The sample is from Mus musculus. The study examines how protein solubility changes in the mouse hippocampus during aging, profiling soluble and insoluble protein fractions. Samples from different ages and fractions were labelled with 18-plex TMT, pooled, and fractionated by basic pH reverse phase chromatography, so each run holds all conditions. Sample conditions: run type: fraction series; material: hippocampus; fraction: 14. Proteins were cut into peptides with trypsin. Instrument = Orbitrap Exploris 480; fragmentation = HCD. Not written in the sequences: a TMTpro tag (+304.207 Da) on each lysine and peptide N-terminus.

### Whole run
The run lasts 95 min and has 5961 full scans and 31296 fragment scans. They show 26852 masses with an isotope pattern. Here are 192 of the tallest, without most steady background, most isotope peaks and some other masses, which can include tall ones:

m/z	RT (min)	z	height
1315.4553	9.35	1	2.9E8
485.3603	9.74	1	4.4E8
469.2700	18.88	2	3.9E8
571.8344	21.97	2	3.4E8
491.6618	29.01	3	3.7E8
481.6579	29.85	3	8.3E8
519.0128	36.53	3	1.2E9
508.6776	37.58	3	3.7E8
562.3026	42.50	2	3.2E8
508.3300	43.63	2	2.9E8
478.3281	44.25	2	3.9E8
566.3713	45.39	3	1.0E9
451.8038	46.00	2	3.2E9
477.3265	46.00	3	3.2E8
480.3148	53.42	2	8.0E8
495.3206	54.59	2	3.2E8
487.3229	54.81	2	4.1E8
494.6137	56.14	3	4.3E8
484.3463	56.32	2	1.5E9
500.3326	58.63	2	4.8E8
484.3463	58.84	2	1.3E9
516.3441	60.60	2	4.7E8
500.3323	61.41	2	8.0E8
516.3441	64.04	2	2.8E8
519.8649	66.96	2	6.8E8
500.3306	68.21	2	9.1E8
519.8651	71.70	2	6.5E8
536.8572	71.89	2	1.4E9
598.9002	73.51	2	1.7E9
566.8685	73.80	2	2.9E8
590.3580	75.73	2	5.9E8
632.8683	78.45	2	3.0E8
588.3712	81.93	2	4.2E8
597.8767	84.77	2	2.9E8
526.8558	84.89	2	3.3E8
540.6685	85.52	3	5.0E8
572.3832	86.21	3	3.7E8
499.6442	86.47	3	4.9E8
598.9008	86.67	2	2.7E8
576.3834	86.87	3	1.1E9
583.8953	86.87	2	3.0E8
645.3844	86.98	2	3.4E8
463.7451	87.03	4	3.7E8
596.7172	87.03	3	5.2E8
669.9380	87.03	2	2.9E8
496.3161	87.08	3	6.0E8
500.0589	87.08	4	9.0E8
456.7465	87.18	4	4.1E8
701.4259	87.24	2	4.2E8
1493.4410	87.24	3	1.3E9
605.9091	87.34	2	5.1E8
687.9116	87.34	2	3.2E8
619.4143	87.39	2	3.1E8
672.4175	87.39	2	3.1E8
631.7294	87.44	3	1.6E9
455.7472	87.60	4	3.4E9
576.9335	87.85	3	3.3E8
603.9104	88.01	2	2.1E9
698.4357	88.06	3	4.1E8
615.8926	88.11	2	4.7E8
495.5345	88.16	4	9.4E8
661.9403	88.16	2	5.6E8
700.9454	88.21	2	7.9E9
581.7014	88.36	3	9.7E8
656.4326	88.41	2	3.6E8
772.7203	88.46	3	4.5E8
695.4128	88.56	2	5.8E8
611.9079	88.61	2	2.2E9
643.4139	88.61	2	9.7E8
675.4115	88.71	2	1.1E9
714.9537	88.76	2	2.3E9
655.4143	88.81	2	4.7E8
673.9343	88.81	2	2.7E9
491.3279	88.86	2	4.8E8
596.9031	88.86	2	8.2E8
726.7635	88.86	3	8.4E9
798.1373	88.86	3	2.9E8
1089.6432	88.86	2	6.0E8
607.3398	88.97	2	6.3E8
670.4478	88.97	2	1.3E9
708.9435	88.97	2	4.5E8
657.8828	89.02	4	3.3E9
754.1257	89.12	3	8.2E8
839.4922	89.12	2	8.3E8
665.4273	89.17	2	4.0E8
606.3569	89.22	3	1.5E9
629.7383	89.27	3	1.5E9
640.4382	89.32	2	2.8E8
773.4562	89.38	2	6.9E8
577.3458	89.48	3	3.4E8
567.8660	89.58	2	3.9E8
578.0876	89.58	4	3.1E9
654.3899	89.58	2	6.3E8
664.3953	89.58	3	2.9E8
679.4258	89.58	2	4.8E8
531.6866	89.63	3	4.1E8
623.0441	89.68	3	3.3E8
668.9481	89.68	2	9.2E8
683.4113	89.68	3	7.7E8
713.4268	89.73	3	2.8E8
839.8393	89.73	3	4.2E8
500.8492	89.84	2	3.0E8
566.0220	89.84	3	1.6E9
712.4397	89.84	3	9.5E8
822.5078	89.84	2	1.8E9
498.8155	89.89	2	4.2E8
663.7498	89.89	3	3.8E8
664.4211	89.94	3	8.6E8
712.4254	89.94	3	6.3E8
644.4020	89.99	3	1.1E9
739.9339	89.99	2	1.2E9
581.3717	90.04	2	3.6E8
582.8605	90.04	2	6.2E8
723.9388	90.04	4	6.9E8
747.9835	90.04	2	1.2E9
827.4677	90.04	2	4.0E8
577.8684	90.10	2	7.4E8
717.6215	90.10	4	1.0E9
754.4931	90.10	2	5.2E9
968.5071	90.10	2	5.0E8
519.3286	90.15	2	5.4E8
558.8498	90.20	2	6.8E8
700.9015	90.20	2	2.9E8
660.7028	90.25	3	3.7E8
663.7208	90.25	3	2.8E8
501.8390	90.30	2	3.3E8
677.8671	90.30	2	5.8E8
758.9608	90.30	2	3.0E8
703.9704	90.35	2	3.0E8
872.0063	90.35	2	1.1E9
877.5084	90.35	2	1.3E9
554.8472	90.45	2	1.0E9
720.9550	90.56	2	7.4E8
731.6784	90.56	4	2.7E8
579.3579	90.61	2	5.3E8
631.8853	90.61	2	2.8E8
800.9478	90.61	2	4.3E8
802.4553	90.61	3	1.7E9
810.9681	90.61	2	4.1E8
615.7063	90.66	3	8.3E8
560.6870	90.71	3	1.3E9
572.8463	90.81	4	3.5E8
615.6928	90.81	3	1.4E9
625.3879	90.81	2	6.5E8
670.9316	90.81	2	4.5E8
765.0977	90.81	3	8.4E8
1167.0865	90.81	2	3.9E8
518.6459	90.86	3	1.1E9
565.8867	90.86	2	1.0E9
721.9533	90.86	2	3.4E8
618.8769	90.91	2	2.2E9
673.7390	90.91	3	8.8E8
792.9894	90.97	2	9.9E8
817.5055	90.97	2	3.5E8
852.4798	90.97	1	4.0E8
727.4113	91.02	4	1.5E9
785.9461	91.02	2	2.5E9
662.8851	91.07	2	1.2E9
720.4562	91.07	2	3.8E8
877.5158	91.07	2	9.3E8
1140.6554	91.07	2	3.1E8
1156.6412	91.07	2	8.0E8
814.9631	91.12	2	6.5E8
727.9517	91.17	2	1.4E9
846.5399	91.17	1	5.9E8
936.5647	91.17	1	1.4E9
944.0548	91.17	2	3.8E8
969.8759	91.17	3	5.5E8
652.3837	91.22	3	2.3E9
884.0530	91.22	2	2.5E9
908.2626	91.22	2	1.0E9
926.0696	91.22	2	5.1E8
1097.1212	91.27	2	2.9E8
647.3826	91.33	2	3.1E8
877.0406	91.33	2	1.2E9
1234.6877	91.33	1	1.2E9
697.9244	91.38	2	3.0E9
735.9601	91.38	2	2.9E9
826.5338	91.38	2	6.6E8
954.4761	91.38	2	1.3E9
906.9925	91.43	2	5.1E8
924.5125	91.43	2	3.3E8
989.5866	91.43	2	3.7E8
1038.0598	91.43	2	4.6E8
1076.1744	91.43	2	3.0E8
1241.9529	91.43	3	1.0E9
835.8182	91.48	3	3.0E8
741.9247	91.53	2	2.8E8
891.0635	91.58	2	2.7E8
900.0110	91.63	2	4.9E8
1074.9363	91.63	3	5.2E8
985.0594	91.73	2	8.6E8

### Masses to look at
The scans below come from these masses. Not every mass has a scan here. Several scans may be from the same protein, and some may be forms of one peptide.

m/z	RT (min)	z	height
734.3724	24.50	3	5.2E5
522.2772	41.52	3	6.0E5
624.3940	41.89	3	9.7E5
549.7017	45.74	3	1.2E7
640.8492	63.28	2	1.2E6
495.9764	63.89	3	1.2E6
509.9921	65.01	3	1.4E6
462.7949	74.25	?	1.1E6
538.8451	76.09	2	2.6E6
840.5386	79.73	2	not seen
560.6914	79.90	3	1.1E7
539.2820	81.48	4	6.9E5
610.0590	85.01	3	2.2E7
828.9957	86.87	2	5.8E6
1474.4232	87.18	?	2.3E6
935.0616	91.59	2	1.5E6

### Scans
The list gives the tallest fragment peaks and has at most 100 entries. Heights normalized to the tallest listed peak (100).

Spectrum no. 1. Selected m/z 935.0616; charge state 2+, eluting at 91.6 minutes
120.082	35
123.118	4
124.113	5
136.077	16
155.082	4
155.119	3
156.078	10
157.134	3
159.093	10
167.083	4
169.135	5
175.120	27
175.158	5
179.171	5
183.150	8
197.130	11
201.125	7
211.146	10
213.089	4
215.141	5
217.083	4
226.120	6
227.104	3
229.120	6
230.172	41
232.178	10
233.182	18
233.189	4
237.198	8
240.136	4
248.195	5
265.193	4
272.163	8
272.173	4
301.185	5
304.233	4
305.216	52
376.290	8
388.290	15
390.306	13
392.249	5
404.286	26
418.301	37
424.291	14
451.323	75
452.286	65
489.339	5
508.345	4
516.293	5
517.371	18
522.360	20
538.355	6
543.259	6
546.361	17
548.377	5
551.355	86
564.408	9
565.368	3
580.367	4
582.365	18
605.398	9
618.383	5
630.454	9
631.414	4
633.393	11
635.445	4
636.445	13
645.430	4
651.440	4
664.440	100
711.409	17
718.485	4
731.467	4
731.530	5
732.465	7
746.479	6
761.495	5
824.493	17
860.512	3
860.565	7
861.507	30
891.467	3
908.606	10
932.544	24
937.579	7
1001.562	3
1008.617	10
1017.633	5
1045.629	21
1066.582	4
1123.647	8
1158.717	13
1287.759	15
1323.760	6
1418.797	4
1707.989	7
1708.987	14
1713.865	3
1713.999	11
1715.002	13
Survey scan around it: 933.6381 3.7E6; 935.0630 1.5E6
Interpretation: LQSLDALLEMK [confident, 99%]
Protein: Formin-like protein 1 (Fmnl1, Q9JL26)
Fragment ions:
| m/z | ion |
|---|---|
| 305.22 | tag ion |
| 390.31 | a1 |
| 418.30 | b1 |
| 451.32 | y1 |
| 546.36 | b2 |
| 582.37 | y2 |
| 605.40 | a3 |
| 633.39 | b3 |
| 711.41 | y3 |
| 718.49 | a4 |
| 746.48 | b4 |
| 824.49 | y4 |
| 861.51 | b5 |
| 932.54 | b6 |
| 937.58 | y5 |
| 1008.62 | y6 |
| 1017.63 | a7 |
| 1045.63 | b7 |
| 1123.65 | y7 |
| 1158.72 | b8 |
| 1287.76 | b9 |
| 1323.76 | y9 |
| 1418.80 | b10 |

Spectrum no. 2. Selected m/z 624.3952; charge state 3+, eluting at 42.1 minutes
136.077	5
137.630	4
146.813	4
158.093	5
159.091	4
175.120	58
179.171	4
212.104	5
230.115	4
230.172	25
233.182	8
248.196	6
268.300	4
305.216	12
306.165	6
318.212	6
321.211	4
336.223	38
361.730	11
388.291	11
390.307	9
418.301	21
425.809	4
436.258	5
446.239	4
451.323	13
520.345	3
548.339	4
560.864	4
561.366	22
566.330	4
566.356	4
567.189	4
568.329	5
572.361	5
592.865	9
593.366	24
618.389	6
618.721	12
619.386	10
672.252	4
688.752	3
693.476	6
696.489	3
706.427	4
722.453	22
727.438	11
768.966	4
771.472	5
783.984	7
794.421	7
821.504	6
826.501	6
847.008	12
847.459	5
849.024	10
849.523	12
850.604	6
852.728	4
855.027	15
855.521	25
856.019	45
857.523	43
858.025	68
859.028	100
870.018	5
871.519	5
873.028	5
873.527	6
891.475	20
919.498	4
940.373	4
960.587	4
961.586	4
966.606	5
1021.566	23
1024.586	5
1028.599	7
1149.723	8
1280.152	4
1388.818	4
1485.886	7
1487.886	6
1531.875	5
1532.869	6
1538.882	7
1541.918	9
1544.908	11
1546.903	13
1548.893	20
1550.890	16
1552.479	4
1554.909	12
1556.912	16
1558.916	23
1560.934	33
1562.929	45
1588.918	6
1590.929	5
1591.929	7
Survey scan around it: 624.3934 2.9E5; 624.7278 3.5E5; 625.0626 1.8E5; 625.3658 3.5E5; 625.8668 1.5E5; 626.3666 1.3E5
Interpretation: LKPSDKDR [likely, 80%] / none of these [unlikely, 20%]
Protein: Protein kinase C alpha type (Prkca, P20444), if the peptide is right
Fragment ions:
| m/z | ion |
|---|---|
| 158.09 | y1-NH3 |
| 175.12 | y1 |
| 305.22 | tag ion |
| 361.73 | y3²⁺ |
| 390.31 | a1 |
| 418.30 | b1 |
| 425.81 | b2²⁺ |
| 566.36 | b5-H2O²⁺ |
| 618.39 | precursor-H2O³⁺ |
| 618.72 | precursor-NH3³⁺ |
| 722.45 | y3 |
| 727.44 | y7²⁺ |
| 849.02 | b7²⁺ |
| 849.52 | b7²⁺ M+1 |
| 850.60 | b2 |
| 1021.57 | y6 |
| 1149.72 | b5 |

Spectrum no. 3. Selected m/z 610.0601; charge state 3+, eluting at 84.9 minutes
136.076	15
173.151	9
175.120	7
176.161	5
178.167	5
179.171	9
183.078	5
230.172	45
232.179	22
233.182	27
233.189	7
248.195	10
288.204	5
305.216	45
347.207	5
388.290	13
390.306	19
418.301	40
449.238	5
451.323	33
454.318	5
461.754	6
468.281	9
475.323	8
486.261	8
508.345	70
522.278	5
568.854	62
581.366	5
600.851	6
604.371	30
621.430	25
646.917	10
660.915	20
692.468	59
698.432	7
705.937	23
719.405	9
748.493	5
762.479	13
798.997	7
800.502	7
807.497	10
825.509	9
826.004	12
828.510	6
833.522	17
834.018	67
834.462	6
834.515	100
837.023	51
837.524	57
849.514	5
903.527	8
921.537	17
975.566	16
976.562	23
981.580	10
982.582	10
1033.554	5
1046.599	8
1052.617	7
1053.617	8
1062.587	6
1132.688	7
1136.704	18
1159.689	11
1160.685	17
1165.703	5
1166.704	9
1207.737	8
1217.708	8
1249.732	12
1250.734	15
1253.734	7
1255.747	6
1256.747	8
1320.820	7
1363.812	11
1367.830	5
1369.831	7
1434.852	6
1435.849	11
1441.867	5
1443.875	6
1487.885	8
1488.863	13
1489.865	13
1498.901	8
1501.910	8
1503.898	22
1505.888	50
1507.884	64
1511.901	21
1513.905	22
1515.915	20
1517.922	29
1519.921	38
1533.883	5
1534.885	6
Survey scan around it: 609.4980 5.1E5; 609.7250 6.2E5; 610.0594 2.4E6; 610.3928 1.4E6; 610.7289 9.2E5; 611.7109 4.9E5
Interpretation: IGKNDAIGK [confident, 99%]
Protein: Synaptotagmin-1 (Syt1, P46096)
Fragment ions:
| m/z | ion |
|---|---|
| 305.22 | tag ion |
| 390.31 | a1 |
| 418.30 | b1 |
| 451.32 | y1 |
| 454.32 | b3²⁺ |
| 475.32 | b2 |
| 508.35 | y2 |
| 568.85 | b5²⁺ |
| 604.37 | b6²⁺ |
| 621.43 | y3 |
| 660.92 | b7²⁺ |
| 692.47 | y4 |
| 705.94 | y8²⁺ |
| 719.41 | internal GKND |
| 807.50 | y5 |
| 903.53 | y6-H2O |
| 921.54 | y6 |
| 1136.70 | b5 |
| 1207.74 | b6 |
| 1320.82 | b7 |

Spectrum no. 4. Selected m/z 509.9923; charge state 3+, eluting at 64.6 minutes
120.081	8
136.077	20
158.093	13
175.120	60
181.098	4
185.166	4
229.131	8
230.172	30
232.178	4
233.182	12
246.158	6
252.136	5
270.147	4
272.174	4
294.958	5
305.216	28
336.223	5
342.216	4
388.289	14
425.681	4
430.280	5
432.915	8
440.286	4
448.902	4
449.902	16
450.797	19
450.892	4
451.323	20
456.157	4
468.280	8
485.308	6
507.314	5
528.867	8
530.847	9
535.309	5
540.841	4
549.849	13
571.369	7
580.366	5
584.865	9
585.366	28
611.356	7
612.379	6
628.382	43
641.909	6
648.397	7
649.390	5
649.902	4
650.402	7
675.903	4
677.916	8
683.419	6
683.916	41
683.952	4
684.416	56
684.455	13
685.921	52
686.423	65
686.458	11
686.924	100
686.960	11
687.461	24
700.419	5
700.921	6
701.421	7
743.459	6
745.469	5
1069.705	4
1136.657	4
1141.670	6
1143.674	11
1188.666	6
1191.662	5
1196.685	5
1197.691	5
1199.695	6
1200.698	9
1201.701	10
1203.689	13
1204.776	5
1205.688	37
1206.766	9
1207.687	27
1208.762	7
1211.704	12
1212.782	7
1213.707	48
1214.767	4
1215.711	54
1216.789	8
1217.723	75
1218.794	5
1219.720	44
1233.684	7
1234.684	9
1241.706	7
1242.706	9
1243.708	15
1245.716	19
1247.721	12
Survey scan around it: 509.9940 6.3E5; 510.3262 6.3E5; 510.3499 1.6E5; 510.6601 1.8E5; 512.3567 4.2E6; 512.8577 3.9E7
Interpretation: YKPTALAR [confident, 99%]
Protein: Zinc phosphodiesterase ELAC protein 1 (Elac1, Q8VEB6)
Fragment ions:
| m/z | ion |
|---|---|
| 136.08 | imm Y |
| 158.09 | y1-NH3 |
| 175.12 | y1 |
| 229.13 | y2-NH3 |
| 246.16 | y2 |
| 305.22 | tag ion |
| 342.22 | y3-NH3 |
| 430.28 | y4 |
| 440.29 | a1 |
| 450.80 | b2²⁺ |
| 468.28 | b1 |
| 530.85 | y7²⁺ |
| 540.84 | b4-H2O²⁺ |
| 549.85 | b4²⁺ |
| 585.37 | b5²⁺ |
| 611.36 | y6-NH3 |
| 628.38 | y6 |
| 641.91 | b6²⁺ |

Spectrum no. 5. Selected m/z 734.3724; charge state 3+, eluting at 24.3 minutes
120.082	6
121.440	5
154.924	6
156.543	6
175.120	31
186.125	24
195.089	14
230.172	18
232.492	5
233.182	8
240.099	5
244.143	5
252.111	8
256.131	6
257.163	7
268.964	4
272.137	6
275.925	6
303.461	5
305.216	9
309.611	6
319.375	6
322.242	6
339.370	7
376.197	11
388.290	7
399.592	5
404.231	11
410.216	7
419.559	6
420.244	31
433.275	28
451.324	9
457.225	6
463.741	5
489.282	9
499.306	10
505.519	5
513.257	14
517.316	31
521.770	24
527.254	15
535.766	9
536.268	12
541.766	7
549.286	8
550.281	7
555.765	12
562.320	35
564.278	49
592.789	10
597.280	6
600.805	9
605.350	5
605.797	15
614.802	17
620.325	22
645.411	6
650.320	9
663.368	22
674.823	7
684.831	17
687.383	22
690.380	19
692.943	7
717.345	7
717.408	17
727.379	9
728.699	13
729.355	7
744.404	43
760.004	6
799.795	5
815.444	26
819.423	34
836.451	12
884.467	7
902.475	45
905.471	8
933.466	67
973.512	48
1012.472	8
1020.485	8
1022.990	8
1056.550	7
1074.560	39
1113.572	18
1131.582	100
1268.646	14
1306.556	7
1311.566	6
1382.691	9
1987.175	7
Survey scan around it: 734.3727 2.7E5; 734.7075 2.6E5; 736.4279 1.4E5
Interpretation: QEQENHGTASAGPTLSNR [confident, 99%]
Protein: Protein phosphatase Slingshot homolog 2 (Ssh2, Q5SW75)
Fragment ions:
| m/z | ion |
|---|---|
| 175.12 | y1 |
| 195.09 | internal HG |
| 252.11 | internal NH |
| 256.13 | internal GPT |
| 272.14 | y2-NH3 |
| 305.22 | tag ion |
| 376.20 | y3 |
| 433.28 | b1 |
| 489.28 | y4 |
| 527.25 | b6-NH3²⁺ |
| 535.77 | b6²⁺ |
| 536.27 | b6²⁺ M+1 |
| 555.77 | b7-NH3²⁺ |
| 562.32 | b2 |
| 564.28 | b7²⁺ |
| 605.80 | b8-H2O²⁺ |
| 614.80 | b8²⁺ |
| 650.32 | b9²⁺ |
| 684.83 | b10-H2O²⁺ |
| 687.38 | y6 |
| 690.38 | b3 |
| 727.38 | y7-NH3 |
| 728.70 | precursor-NH3³⁺ |
| 729.36 | b11²⁺ |
| 744.40 | y7 |
| 815.44 | y8 |
| 819.42 | b4 |
| 884.47 | y9-H2O |
| 902.48 | y9 |
| 905.47 | a5 |
| 933.47 | b5 |
| 973.51 | y10 |
| 1056.55 | y11-H2O |
| 1074.56 | y11 |
| 1113.57 | y12-H2O |
| 1131.58 | y12 |
| 1268.65 | y13 |
| 1382.69 | y14 |

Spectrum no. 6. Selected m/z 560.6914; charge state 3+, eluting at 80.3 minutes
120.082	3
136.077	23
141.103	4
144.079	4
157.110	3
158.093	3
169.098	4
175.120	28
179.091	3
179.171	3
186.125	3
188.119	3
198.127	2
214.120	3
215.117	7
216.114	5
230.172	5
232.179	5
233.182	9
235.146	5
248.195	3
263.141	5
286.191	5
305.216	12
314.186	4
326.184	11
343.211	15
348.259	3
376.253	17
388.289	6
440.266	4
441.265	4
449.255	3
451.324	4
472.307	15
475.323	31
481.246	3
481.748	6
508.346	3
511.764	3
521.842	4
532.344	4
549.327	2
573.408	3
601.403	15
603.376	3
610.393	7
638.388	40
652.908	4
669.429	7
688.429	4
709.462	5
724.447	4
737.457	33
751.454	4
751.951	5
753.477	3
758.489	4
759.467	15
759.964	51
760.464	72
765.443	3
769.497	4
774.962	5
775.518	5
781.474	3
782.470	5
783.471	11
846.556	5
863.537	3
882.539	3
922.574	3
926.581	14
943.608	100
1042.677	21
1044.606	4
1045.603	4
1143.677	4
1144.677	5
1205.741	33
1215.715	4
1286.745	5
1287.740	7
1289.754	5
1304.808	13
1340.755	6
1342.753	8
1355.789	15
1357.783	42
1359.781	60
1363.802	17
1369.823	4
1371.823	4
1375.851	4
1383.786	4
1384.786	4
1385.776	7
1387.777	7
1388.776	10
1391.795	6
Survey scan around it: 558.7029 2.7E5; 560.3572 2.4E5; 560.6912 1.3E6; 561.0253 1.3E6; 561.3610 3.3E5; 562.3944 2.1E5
Interpretation: AVYVPAKPAR [confident, 99%]
Protein: SH3 and multiple ankyrin repeat domains protein 2 (Shank2, Q80Z38)
Fragment ions:
| m/z | ion |
|---|---|
| 136.08 | imm Y |
| 141.10 | internal PA-CO |
| 157.11 | y1-H2O |
| 158.09 | y1-NH3 |
| 169.10 | internal PA |
| 175.12 | y1 |
| 235.15 | internal VY-CO |
| 263.14 | internal VY |
| 305.22 | tag ion |
| 326.18 | y3-NH3 |
| 343.21 | y3 |
| 348.26 | a1 |
| 376.25 | b1 |
| 472.31 | y6²⁺ |
| 475.32 | b2 |
| 521.84 | y7²⁺ |
| 601.40 | internal PAK |
| 603.38 | y8²⁺ |
| 610.39 | a3 |
| 638.39 | b3 |
| 652.91 | y9²⁺ |
| 669.43 | b7²⁺ |
| 709.46 | a4 |
| 737.46 | b4 |
| 753.48 | b9²⁺ |
| 758.49 | y4-NH3 |
| 769.50 | internal PAKPA |
| 775.52 | y4 |
| 846.56 | y5 |
| 926.58 | y6-NH3 |
| 943.61 | y6 |
| 1042.68 | y7 |
| 1205.74 | y8 |
| 1304.81 | y9 |

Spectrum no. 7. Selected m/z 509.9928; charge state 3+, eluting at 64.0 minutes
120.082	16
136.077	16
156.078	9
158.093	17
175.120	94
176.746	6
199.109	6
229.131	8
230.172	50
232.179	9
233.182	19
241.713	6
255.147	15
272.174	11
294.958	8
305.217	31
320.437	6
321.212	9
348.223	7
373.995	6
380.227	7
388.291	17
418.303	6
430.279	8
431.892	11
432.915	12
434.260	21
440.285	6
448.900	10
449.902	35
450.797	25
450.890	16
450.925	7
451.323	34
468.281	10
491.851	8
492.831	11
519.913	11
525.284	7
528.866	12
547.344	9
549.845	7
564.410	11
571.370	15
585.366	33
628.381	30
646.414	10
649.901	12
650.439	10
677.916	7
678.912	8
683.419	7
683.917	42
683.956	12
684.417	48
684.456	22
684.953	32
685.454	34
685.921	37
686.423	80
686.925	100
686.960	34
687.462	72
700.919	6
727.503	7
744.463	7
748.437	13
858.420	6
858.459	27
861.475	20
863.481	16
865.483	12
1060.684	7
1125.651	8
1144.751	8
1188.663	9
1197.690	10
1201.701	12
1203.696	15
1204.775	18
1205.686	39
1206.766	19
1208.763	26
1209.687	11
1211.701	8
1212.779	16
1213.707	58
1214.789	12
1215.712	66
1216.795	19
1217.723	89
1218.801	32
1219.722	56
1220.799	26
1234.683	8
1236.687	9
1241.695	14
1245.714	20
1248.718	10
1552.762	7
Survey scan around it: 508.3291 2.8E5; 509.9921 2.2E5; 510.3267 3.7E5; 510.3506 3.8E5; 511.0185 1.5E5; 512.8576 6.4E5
The same precursor as scan 4. Shared peaks include scan 4's b1, b2²⁺, b4²⁺, b5²⁺, y1, y4 and y6.
Interpretation: YKPTALAR [probable, 90%]
Protein: Zinc phosphodiesterase ELAC protein 1 (Elac1, Q8VEB6)
Fragment ions:
| m/z | ion |
|---|---|
| 136.08 | imm Y |
| 158.09 | y1-NH3 |
| 175.12 | y1 |
| 229.13 | y2-NH3 |
| 305.22 | tag ion |
| 430.28 | y4 |
| 440.29 | a1 |
| 450.80 | b2²⁺ |
| 468.28 | b1 |
| 549.85 | b4²⁺ |
| 585.37 | b5²⁺ |
| 628.38 | y6 |
| 1060.68 | y7 |

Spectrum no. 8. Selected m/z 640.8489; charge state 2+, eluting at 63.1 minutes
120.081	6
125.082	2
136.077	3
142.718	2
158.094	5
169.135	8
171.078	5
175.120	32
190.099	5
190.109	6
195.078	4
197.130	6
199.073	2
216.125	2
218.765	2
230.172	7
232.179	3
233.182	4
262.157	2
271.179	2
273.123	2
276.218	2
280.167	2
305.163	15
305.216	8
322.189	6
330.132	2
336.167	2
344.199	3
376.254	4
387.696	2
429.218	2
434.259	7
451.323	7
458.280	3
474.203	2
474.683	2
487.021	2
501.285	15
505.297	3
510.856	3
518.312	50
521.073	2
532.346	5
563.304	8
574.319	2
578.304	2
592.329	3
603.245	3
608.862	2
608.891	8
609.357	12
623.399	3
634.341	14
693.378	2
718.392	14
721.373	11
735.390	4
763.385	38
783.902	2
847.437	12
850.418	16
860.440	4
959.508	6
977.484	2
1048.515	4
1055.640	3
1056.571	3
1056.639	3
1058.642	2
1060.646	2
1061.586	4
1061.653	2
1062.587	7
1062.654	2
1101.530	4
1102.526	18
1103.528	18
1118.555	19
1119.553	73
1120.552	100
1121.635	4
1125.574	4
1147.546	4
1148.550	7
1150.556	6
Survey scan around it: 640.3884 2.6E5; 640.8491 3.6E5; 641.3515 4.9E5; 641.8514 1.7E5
Interpretation: EEAEPVFR [confident, 99%]
Protein: Glutamate receptor ionotropic, NMDA 2D (Grin2d, Q03391)
Fragment ions:
| m/z | ion |
|---|---|
| 120.08 | imm F |
| 158.09 | y1-NH3 |
| 175.12 | y1 |
| 305.16 | y2-NH3 |
| 305.22 | tag ion |
| 322.19 | y2 |
| 330.13 | internal EAE |
| 344.20 | internal PVF |
| 434.26 | b1 |
| 501.29 | y4-NH3 |
| 518.31 | y4 |
| 563.30 | b2 |
| 634.34 | b3 |
| 718.39 | y6 |
| 735.39 | a4 |
| 763.39 | b4 |
| 847.44 | y7 |
| 860.44 | b5 |
| 959.51 | b6 |

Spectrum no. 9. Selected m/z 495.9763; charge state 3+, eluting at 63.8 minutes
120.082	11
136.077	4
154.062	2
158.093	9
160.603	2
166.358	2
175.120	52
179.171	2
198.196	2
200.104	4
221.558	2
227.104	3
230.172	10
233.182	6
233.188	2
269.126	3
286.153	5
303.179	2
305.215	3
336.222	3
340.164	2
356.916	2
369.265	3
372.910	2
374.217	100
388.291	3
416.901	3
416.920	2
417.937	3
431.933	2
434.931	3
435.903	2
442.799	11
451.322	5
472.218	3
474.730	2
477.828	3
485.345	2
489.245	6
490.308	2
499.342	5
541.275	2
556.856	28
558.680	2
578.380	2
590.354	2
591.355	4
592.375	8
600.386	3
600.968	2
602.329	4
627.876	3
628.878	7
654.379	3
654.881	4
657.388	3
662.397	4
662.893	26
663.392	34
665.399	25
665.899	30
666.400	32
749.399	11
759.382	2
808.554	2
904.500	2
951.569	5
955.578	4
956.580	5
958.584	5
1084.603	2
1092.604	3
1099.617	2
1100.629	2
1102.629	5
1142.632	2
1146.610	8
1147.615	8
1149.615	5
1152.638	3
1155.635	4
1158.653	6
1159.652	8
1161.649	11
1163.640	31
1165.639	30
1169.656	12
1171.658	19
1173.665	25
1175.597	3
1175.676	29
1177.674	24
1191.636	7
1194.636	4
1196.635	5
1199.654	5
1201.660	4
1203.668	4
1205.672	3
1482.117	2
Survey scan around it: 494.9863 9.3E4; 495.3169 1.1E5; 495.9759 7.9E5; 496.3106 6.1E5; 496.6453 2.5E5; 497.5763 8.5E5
Interpretation: KFLDAQR [confident, 99%]
Protein: Vacuolar protein sorting-associated protein 11 homolog (Vps11, Q91W86)
Fragment ions:
| m/z | ion |
|---|---|
| 120.08 | imm F |
| 158.09 | y1-NH3 |
| 175.12 | y1 |
| 286.15 | y2-NH3 |
| 303.18 | y2 |
| 305.22 | tag ion |
| 369.27 | b1²⁺ |
| 374.22 | y3 |
| 442.80 | b2²⁺ |
| 472.22 | y4-NH3 |
| 489.25 | y4 |
| 499.34 | b3²⁺ |
| 556.86 | b4²⁺ |
| 592.38 | b5²⁺ |
| 602.33 | y5 |
| 749.40 | y6 |

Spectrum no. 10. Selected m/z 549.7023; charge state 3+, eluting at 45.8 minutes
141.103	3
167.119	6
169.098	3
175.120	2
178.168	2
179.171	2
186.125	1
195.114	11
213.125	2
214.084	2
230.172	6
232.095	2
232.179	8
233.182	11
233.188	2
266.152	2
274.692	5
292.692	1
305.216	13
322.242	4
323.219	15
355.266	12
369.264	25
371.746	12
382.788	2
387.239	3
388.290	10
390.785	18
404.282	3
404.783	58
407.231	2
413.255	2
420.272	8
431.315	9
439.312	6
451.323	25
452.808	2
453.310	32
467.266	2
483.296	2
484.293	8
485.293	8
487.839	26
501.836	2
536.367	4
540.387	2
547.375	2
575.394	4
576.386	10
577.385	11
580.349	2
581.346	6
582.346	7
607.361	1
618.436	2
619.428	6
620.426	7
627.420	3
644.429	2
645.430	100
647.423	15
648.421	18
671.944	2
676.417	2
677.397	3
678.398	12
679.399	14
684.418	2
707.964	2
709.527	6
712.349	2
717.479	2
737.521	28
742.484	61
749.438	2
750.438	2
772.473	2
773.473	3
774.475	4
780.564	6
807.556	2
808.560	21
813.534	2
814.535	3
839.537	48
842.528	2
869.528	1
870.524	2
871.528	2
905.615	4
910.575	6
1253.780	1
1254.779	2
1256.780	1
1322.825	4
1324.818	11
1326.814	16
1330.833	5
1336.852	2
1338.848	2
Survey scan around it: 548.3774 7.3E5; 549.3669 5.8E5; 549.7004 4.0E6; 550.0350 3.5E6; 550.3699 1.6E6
Interpretation: KAPPPPK [confident, 99%]
Protein: SH3 and multiple ankyrin repeat domains protein 2 (Shank2, Q80Z38)
Fragment ions:
| m/z | ion |
|---|---|
| 141.10 | internal AP-CO |
| 167.12 | internal PP-CO |
| 169.10 | internal AP |
| 195.11 | internal PP |
| 266.15 | internal APP |
| 274.69 | y2²⁺ |
| 305.22 | tag ion |
| 323.22 | y3²⁺ |
| 369.26 | b1²⁺ |
| 371.75 | y4²⁺ |
| 404.78 | b2²⁺ |
| 420.27 | y5²⁺ |
| 451.32 | y1 |
| 453.31 | b3²⁺ |
| 501.84 | b4²⁺ |
| 627.42 | y3-H2O |
| 645.43 | y3 |
| 709.53 | a1 |
| 737.52 | b1 |
| 742.48 | y4 |
| 780.56 | a2 |
| 808.56 | b2 |
| 839.54 | y5 |
| 905.62 | b3 |
| 910.58 | y6 |

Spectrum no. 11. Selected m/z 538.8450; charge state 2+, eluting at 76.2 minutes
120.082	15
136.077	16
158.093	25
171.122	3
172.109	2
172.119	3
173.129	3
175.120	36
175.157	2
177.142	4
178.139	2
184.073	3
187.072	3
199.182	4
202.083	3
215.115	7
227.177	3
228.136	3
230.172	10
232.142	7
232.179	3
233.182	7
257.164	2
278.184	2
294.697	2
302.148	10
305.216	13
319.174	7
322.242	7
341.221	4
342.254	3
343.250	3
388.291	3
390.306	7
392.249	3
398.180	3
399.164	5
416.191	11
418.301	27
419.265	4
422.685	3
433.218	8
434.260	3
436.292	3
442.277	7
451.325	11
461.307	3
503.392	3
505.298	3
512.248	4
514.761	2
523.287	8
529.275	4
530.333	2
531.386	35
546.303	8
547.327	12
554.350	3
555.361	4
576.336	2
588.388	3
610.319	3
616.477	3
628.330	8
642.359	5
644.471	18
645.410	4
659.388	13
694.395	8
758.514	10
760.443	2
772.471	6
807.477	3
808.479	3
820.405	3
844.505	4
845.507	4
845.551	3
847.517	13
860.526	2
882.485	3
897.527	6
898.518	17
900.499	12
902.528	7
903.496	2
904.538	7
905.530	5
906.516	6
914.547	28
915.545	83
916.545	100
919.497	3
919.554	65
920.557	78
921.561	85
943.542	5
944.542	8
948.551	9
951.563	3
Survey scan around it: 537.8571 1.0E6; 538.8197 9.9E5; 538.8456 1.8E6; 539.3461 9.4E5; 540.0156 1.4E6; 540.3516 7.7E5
Interpretation: LLLNSGR [confident, 99%]
Protein: Ankyrin repeat domain 29 (Ankrd29, D3YVV3)
Fragment ions:
| m/z | ion |
|---|---|
| 158.09 | y1-NH3 |
| 175.12 | y1 |
| 215.12 | y2-NH3 |
| 232.14 | y2 |
| 302.15 | y3-NH3 |
| 305.22 | tag ion |
| 319.17 | y3 |
| 341.22 | internal LLN |
| 390.31 | a1 |
| 416.19 | y4-NH3 |
| 418.30 | b1 |
| 433.22 | y4 |
| 503.39 | a2 |
| 529.28 | y5-NH3 |
| 530.33 | precursor-NH3²⁺ |
| 531.39 | b2 |
| 546.30 | y5 |
| 616.48 | a3 |
| 642.36 | y6-NH3 |
| 644.47 | b3 |
| 659.39 | y6 |
| 758.51 | b4 |
| 845.55 | b5 |

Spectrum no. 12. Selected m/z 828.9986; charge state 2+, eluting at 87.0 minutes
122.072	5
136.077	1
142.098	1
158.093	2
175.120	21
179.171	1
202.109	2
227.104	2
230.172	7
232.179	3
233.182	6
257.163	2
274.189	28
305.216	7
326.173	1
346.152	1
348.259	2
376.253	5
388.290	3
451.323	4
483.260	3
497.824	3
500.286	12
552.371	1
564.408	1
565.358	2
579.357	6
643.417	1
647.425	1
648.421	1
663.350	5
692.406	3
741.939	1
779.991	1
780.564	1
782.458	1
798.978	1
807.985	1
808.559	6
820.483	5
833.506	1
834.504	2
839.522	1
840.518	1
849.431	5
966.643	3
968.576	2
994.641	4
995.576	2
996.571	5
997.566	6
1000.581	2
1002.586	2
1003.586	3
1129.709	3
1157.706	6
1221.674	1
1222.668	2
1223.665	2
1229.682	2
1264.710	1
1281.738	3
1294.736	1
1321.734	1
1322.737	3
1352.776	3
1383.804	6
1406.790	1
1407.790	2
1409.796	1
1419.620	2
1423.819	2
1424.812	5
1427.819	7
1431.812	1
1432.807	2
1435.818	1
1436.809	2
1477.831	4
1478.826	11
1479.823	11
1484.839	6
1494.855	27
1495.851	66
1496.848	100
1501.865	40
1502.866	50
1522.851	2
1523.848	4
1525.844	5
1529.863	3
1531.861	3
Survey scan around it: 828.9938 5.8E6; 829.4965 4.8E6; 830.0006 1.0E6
Interpretation: AKWYPEVR [confident, 99%]
Protein: Ras-related C3 botulinum toxin substrate 1 (Rac1, P63001) (or a close relative)
Fragment ions:
| m/z | ion |
|---|---|
| 136.08 | imm Y |
| 158.09 | y1-NH3 |
| 175.12 | y1 |
| 257.16 | y2-NH3 |
| 274.19 | y2 |
| 305.22 | tag ion |
| 326.17 | internal PEV |
| 348.26 | a1 |
| 376.25 | b1 |
| 483.26 | y4-NH3 |
| 500.29 | y4 |
| 579.36 | b4²⁺ |
| 663.35 | y5 |
| 692.41 | b6²⁺ |
| 741.94 | b7²⁺ |
| 780.56 | a2 |
| 782.46 | internal KWY |
| 808.56 | b2 |
| 820.48 | precursor-NH3²⁺ |
| 849.43 | y6 |
| 966.64 | a3 |
| 994.64 | b3 |
| 1129.71 | a4 |
| 1157.71 | b4 |
| 1264.71 | y7-NH3 |
| 1281.74 | y7 |
| 1383.80 | b6 |

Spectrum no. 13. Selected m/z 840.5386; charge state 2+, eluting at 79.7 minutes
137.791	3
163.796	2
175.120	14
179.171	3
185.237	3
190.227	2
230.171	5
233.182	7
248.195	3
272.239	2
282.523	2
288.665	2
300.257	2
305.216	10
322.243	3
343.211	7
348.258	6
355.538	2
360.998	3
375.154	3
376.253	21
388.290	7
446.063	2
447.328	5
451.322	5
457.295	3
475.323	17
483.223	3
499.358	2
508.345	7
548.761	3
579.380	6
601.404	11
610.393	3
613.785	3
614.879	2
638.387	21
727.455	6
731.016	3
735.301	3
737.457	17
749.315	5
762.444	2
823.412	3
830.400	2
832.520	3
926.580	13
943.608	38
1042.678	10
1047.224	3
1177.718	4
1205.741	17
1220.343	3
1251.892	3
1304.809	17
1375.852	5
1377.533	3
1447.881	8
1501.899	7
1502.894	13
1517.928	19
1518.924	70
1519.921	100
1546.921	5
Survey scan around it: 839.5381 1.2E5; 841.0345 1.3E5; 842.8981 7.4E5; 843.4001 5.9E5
Same neutral mass as scan 6, at another charge. Shared peaks include that scan's b3, b4, y1, y3, y6, y7, y8 and y9.
Interpretation: AVYVPAKPAR [probable, 90%]
Protein: SH3 and multiple ankyrin repeat domains protein 2 (Shank2, Q80Z38)
Fragment ions:
| m/z | ion |
|---|---|
| 175.12 | y1 |
| 305.22 | tag ion |
| 343.21 | y3 |
| 348.26 | a1 |
| 376.25 | b1 |
| 447.33 | a2 |
| 475.32 | b2 |
| 601.40 | internal PAK |
| 610.39 | a3 |
| 638.39 | b3 |
| 737.46 | b4 |
| 926.58 | y6-NH3 |
| 943.61 | y6 |
| 1042.68 | y7 |
| 1205.74 | y8 |
| 1304.81 | y9 |

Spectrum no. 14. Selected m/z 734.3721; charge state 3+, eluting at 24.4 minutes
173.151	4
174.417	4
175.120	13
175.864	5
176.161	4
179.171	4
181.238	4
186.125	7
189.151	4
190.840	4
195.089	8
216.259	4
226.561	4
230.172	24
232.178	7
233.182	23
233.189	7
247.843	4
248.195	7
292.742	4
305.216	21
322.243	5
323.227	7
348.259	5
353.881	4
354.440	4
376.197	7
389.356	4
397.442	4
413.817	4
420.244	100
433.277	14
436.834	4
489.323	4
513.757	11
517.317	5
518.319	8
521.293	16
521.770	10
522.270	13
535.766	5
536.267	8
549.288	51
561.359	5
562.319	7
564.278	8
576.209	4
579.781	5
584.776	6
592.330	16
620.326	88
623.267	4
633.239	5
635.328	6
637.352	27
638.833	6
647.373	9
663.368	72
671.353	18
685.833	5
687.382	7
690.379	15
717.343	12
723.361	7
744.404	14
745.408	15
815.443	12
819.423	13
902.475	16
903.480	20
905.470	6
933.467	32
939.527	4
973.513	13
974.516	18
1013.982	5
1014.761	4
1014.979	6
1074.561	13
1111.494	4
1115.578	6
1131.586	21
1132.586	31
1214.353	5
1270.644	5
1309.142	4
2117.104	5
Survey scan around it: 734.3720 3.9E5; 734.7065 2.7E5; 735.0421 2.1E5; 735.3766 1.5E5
Same precursor as scan 5 and at about the same time. The peaks in common include scan 5's y3, y6, y7, y8, y9, y10, y11 and y12.
Interpretation: QEQENHGTASAGPTLSNR [confident, 99%]
Protein: Protein phosphatase Slingshot homolog 2 (Ssh2, Q5SW75)
Fragment ions:
| m/z | ion |
|---|---|
| 175.12 | y1 |
| 305.22 | tag ion |
| 376.20 | y3 |
| 433.28 | b1 |
| 535.77 | b6²⁺ |
| 562.32 | b2 |
| 564.28 | b7²⁺ |
| 687.38 | y6 |
| 690.38 | b3 |
| 744.40 | y7 |
| 815.44 | y8 |
| 819.42 | b4 |
| 902.48 | y9 |
| 905.47 | a5 |
| 933.47 | b5 |
| 973.51 | y10 |
| 1074.56 | y11 |
| 1131.59 | y12 |

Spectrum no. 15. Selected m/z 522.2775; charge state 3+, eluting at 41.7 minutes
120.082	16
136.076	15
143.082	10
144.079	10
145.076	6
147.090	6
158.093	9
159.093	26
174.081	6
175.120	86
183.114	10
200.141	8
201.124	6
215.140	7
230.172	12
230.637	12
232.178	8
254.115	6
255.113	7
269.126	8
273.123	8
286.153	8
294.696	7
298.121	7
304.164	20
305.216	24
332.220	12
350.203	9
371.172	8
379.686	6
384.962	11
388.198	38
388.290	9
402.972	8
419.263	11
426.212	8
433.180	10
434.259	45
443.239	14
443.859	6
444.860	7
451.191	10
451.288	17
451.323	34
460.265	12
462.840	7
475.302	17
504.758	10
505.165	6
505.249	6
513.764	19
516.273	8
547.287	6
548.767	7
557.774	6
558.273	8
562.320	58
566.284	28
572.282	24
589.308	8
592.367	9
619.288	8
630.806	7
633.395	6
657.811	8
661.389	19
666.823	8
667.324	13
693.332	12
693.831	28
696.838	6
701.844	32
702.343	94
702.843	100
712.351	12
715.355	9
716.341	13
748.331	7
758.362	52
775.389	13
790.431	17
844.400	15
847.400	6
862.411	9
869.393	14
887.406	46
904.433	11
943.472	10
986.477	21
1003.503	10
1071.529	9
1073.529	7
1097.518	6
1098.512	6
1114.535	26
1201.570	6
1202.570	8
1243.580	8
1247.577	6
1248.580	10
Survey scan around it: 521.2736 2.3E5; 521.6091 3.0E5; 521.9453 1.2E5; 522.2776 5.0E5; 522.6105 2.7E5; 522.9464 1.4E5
Interpretation: EQVEWERER [confident, 99%]
Protein: Protein enabled homolog (Enah, Q03173)
Fragment ions:
| m/z | ion |
|---|---|
| 158.09 | y1-NH3 |
| 159.09 | imm W |
| 175.12 | y1 |
| 230.64 | y3²⁺ |
| 286.15 | y2-H2O |
| 304.16 | y2 |
| 305.22 | tag ion |
| 379.69 | y5-NH3²⁺ |
| 388.20 | y5²⁺ |
| 434.26 | b1 |
| 443.24 | y3-NH3 |
| 460.27 | y3 |
| 516.27 | precursor-H2O³⁺ |
| 557.77 | y8-NH3²⁺ |
| 558.27 | y8-NH3²⁺ M+1 |
| 562.32 | b2 |
| 566.28 | y8²⁺ |
| 572.28 | y4-NH3 |
| 589.31 | y4 |
| 633.40 | a3 |
| 661.39 | b3 |
| 758.36 | y5-NH3 |
| 775.39 | y5 |
| 790.43 | b4 |
| 887.41 | y6-NH3 |
| 904.43 | y6 |
| 986.48 | y7-NH3 |
| 1003.50 | y7 |
| 1114.54 | y8-NH3 |

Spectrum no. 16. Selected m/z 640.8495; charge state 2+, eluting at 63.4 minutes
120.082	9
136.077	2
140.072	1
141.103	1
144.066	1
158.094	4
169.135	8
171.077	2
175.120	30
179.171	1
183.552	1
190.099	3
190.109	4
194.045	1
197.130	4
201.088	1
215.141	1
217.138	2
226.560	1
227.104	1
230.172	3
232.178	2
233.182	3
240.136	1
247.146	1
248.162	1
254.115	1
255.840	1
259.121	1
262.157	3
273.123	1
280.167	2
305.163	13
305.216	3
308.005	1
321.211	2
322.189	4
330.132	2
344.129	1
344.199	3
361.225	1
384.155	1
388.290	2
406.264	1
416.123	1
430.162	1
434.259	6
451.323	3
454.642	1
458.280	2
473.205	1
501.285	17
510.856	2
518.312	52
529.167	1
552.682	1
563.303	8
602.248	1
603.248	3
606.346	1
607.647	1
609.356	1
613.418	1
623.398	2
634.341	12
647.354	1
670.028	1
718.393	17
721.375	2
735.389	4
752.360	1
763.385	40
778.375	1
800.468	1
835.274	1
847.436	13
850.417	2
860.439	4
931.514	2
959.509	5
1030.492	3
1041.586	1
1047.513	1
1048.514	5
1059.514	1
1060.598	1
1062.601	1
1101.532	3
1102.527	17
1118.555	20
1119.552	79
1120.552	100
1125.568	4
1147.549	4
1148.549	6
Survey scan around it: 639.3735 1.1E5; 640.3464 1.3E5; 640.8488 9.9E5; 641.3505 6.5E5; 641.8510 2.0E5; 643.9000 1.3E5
Same precursor as scan 8 and at about the same time. Recurring here: that scan's b4, b5, b6, y1, y2, y4, y6 and y7.
Interpretation: EEAEPVFR [confident, 99%]
Protein: Glutamate receptor ionotropic, NMDA 2D (Grin2d, Q03391)
Fragment ions:
| m/z | ion |
|---|---|
| 120.08 | imm F |
| 158.09 | y1-NH3 |
| 175.12 | y1 |
| 305.16 | y2-NH3 |
| 305.22 | tag ion |
| 322.19 | y2 |
| 330.13 | internal EAE |
| 344.20 | internal PVF |
| 406.26 | a1 |
| 434.26 | b1 |
| 501.29 | y4-NH3 |
| 518.31 | y4 |
| 563.30 | b2 |
| 606.35 | a3 |
| 634.34 | b3 |
| 647.35 | y5 |
| 718.39 | y6 |
| 735.39 | a4 |
| 763.39 | b4 |
| 847.44 | y7 |
| 860.44 | b5 |
| 931.51 | a6 |
| 959.51 | b6 |

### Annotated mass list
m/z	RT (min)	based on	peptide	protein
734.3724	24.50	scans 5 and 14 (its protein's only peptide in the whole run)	QEQENHGTASAGPTLSNR	Ssh2 (rests on one peptide)
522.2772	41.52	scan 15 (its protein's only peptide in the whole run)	EQVEWERER	Enah (rests on one peptide)
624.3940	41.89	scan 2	LKPSDKDR (uncertain)	Prkca, if the peptide is right
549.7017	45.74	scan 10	KAPPPPK	Shank2
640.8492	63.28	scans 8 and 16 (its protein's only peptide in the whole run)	EEAEPVFR	Grin2d (rests on one peptide)
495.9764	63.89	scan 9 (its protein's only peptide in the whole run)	KFLDAQR	Vps11 (rests on one peptide)
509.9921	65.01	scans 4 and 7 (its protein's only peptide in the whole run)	YKPTALAR	Elac1 (rests on one peptide)
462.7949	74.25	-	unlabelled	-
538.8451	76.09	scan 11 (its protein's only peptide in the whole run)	LLLNSGR	Ankrd29 (rests on one peptide)
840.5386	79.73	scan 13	AVYVPAKPAR	Shank2
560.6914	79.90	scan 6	AVYVPAKPAR	Shank2
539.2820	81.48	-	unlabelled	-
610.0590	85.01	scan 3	IGKNDAIGK	Syt1
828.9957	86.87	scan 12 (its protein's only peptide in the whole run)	AKWYPEVR	Rac1 (or a close relative) (rests on one peptide)
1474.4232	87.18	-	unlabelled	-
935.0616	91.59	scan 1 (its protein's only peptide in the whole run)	LQSLDALLEMK	Fmnl1 (rests on one peptide)

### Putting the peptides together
- Scans 6, 10 and 13: 2 peptides of SH3 and multiple ankyrin repeat domains protein 2 (Shank2, Q80Z38). These scans cover residues 353-359 and 625-634 of its 1476 residues.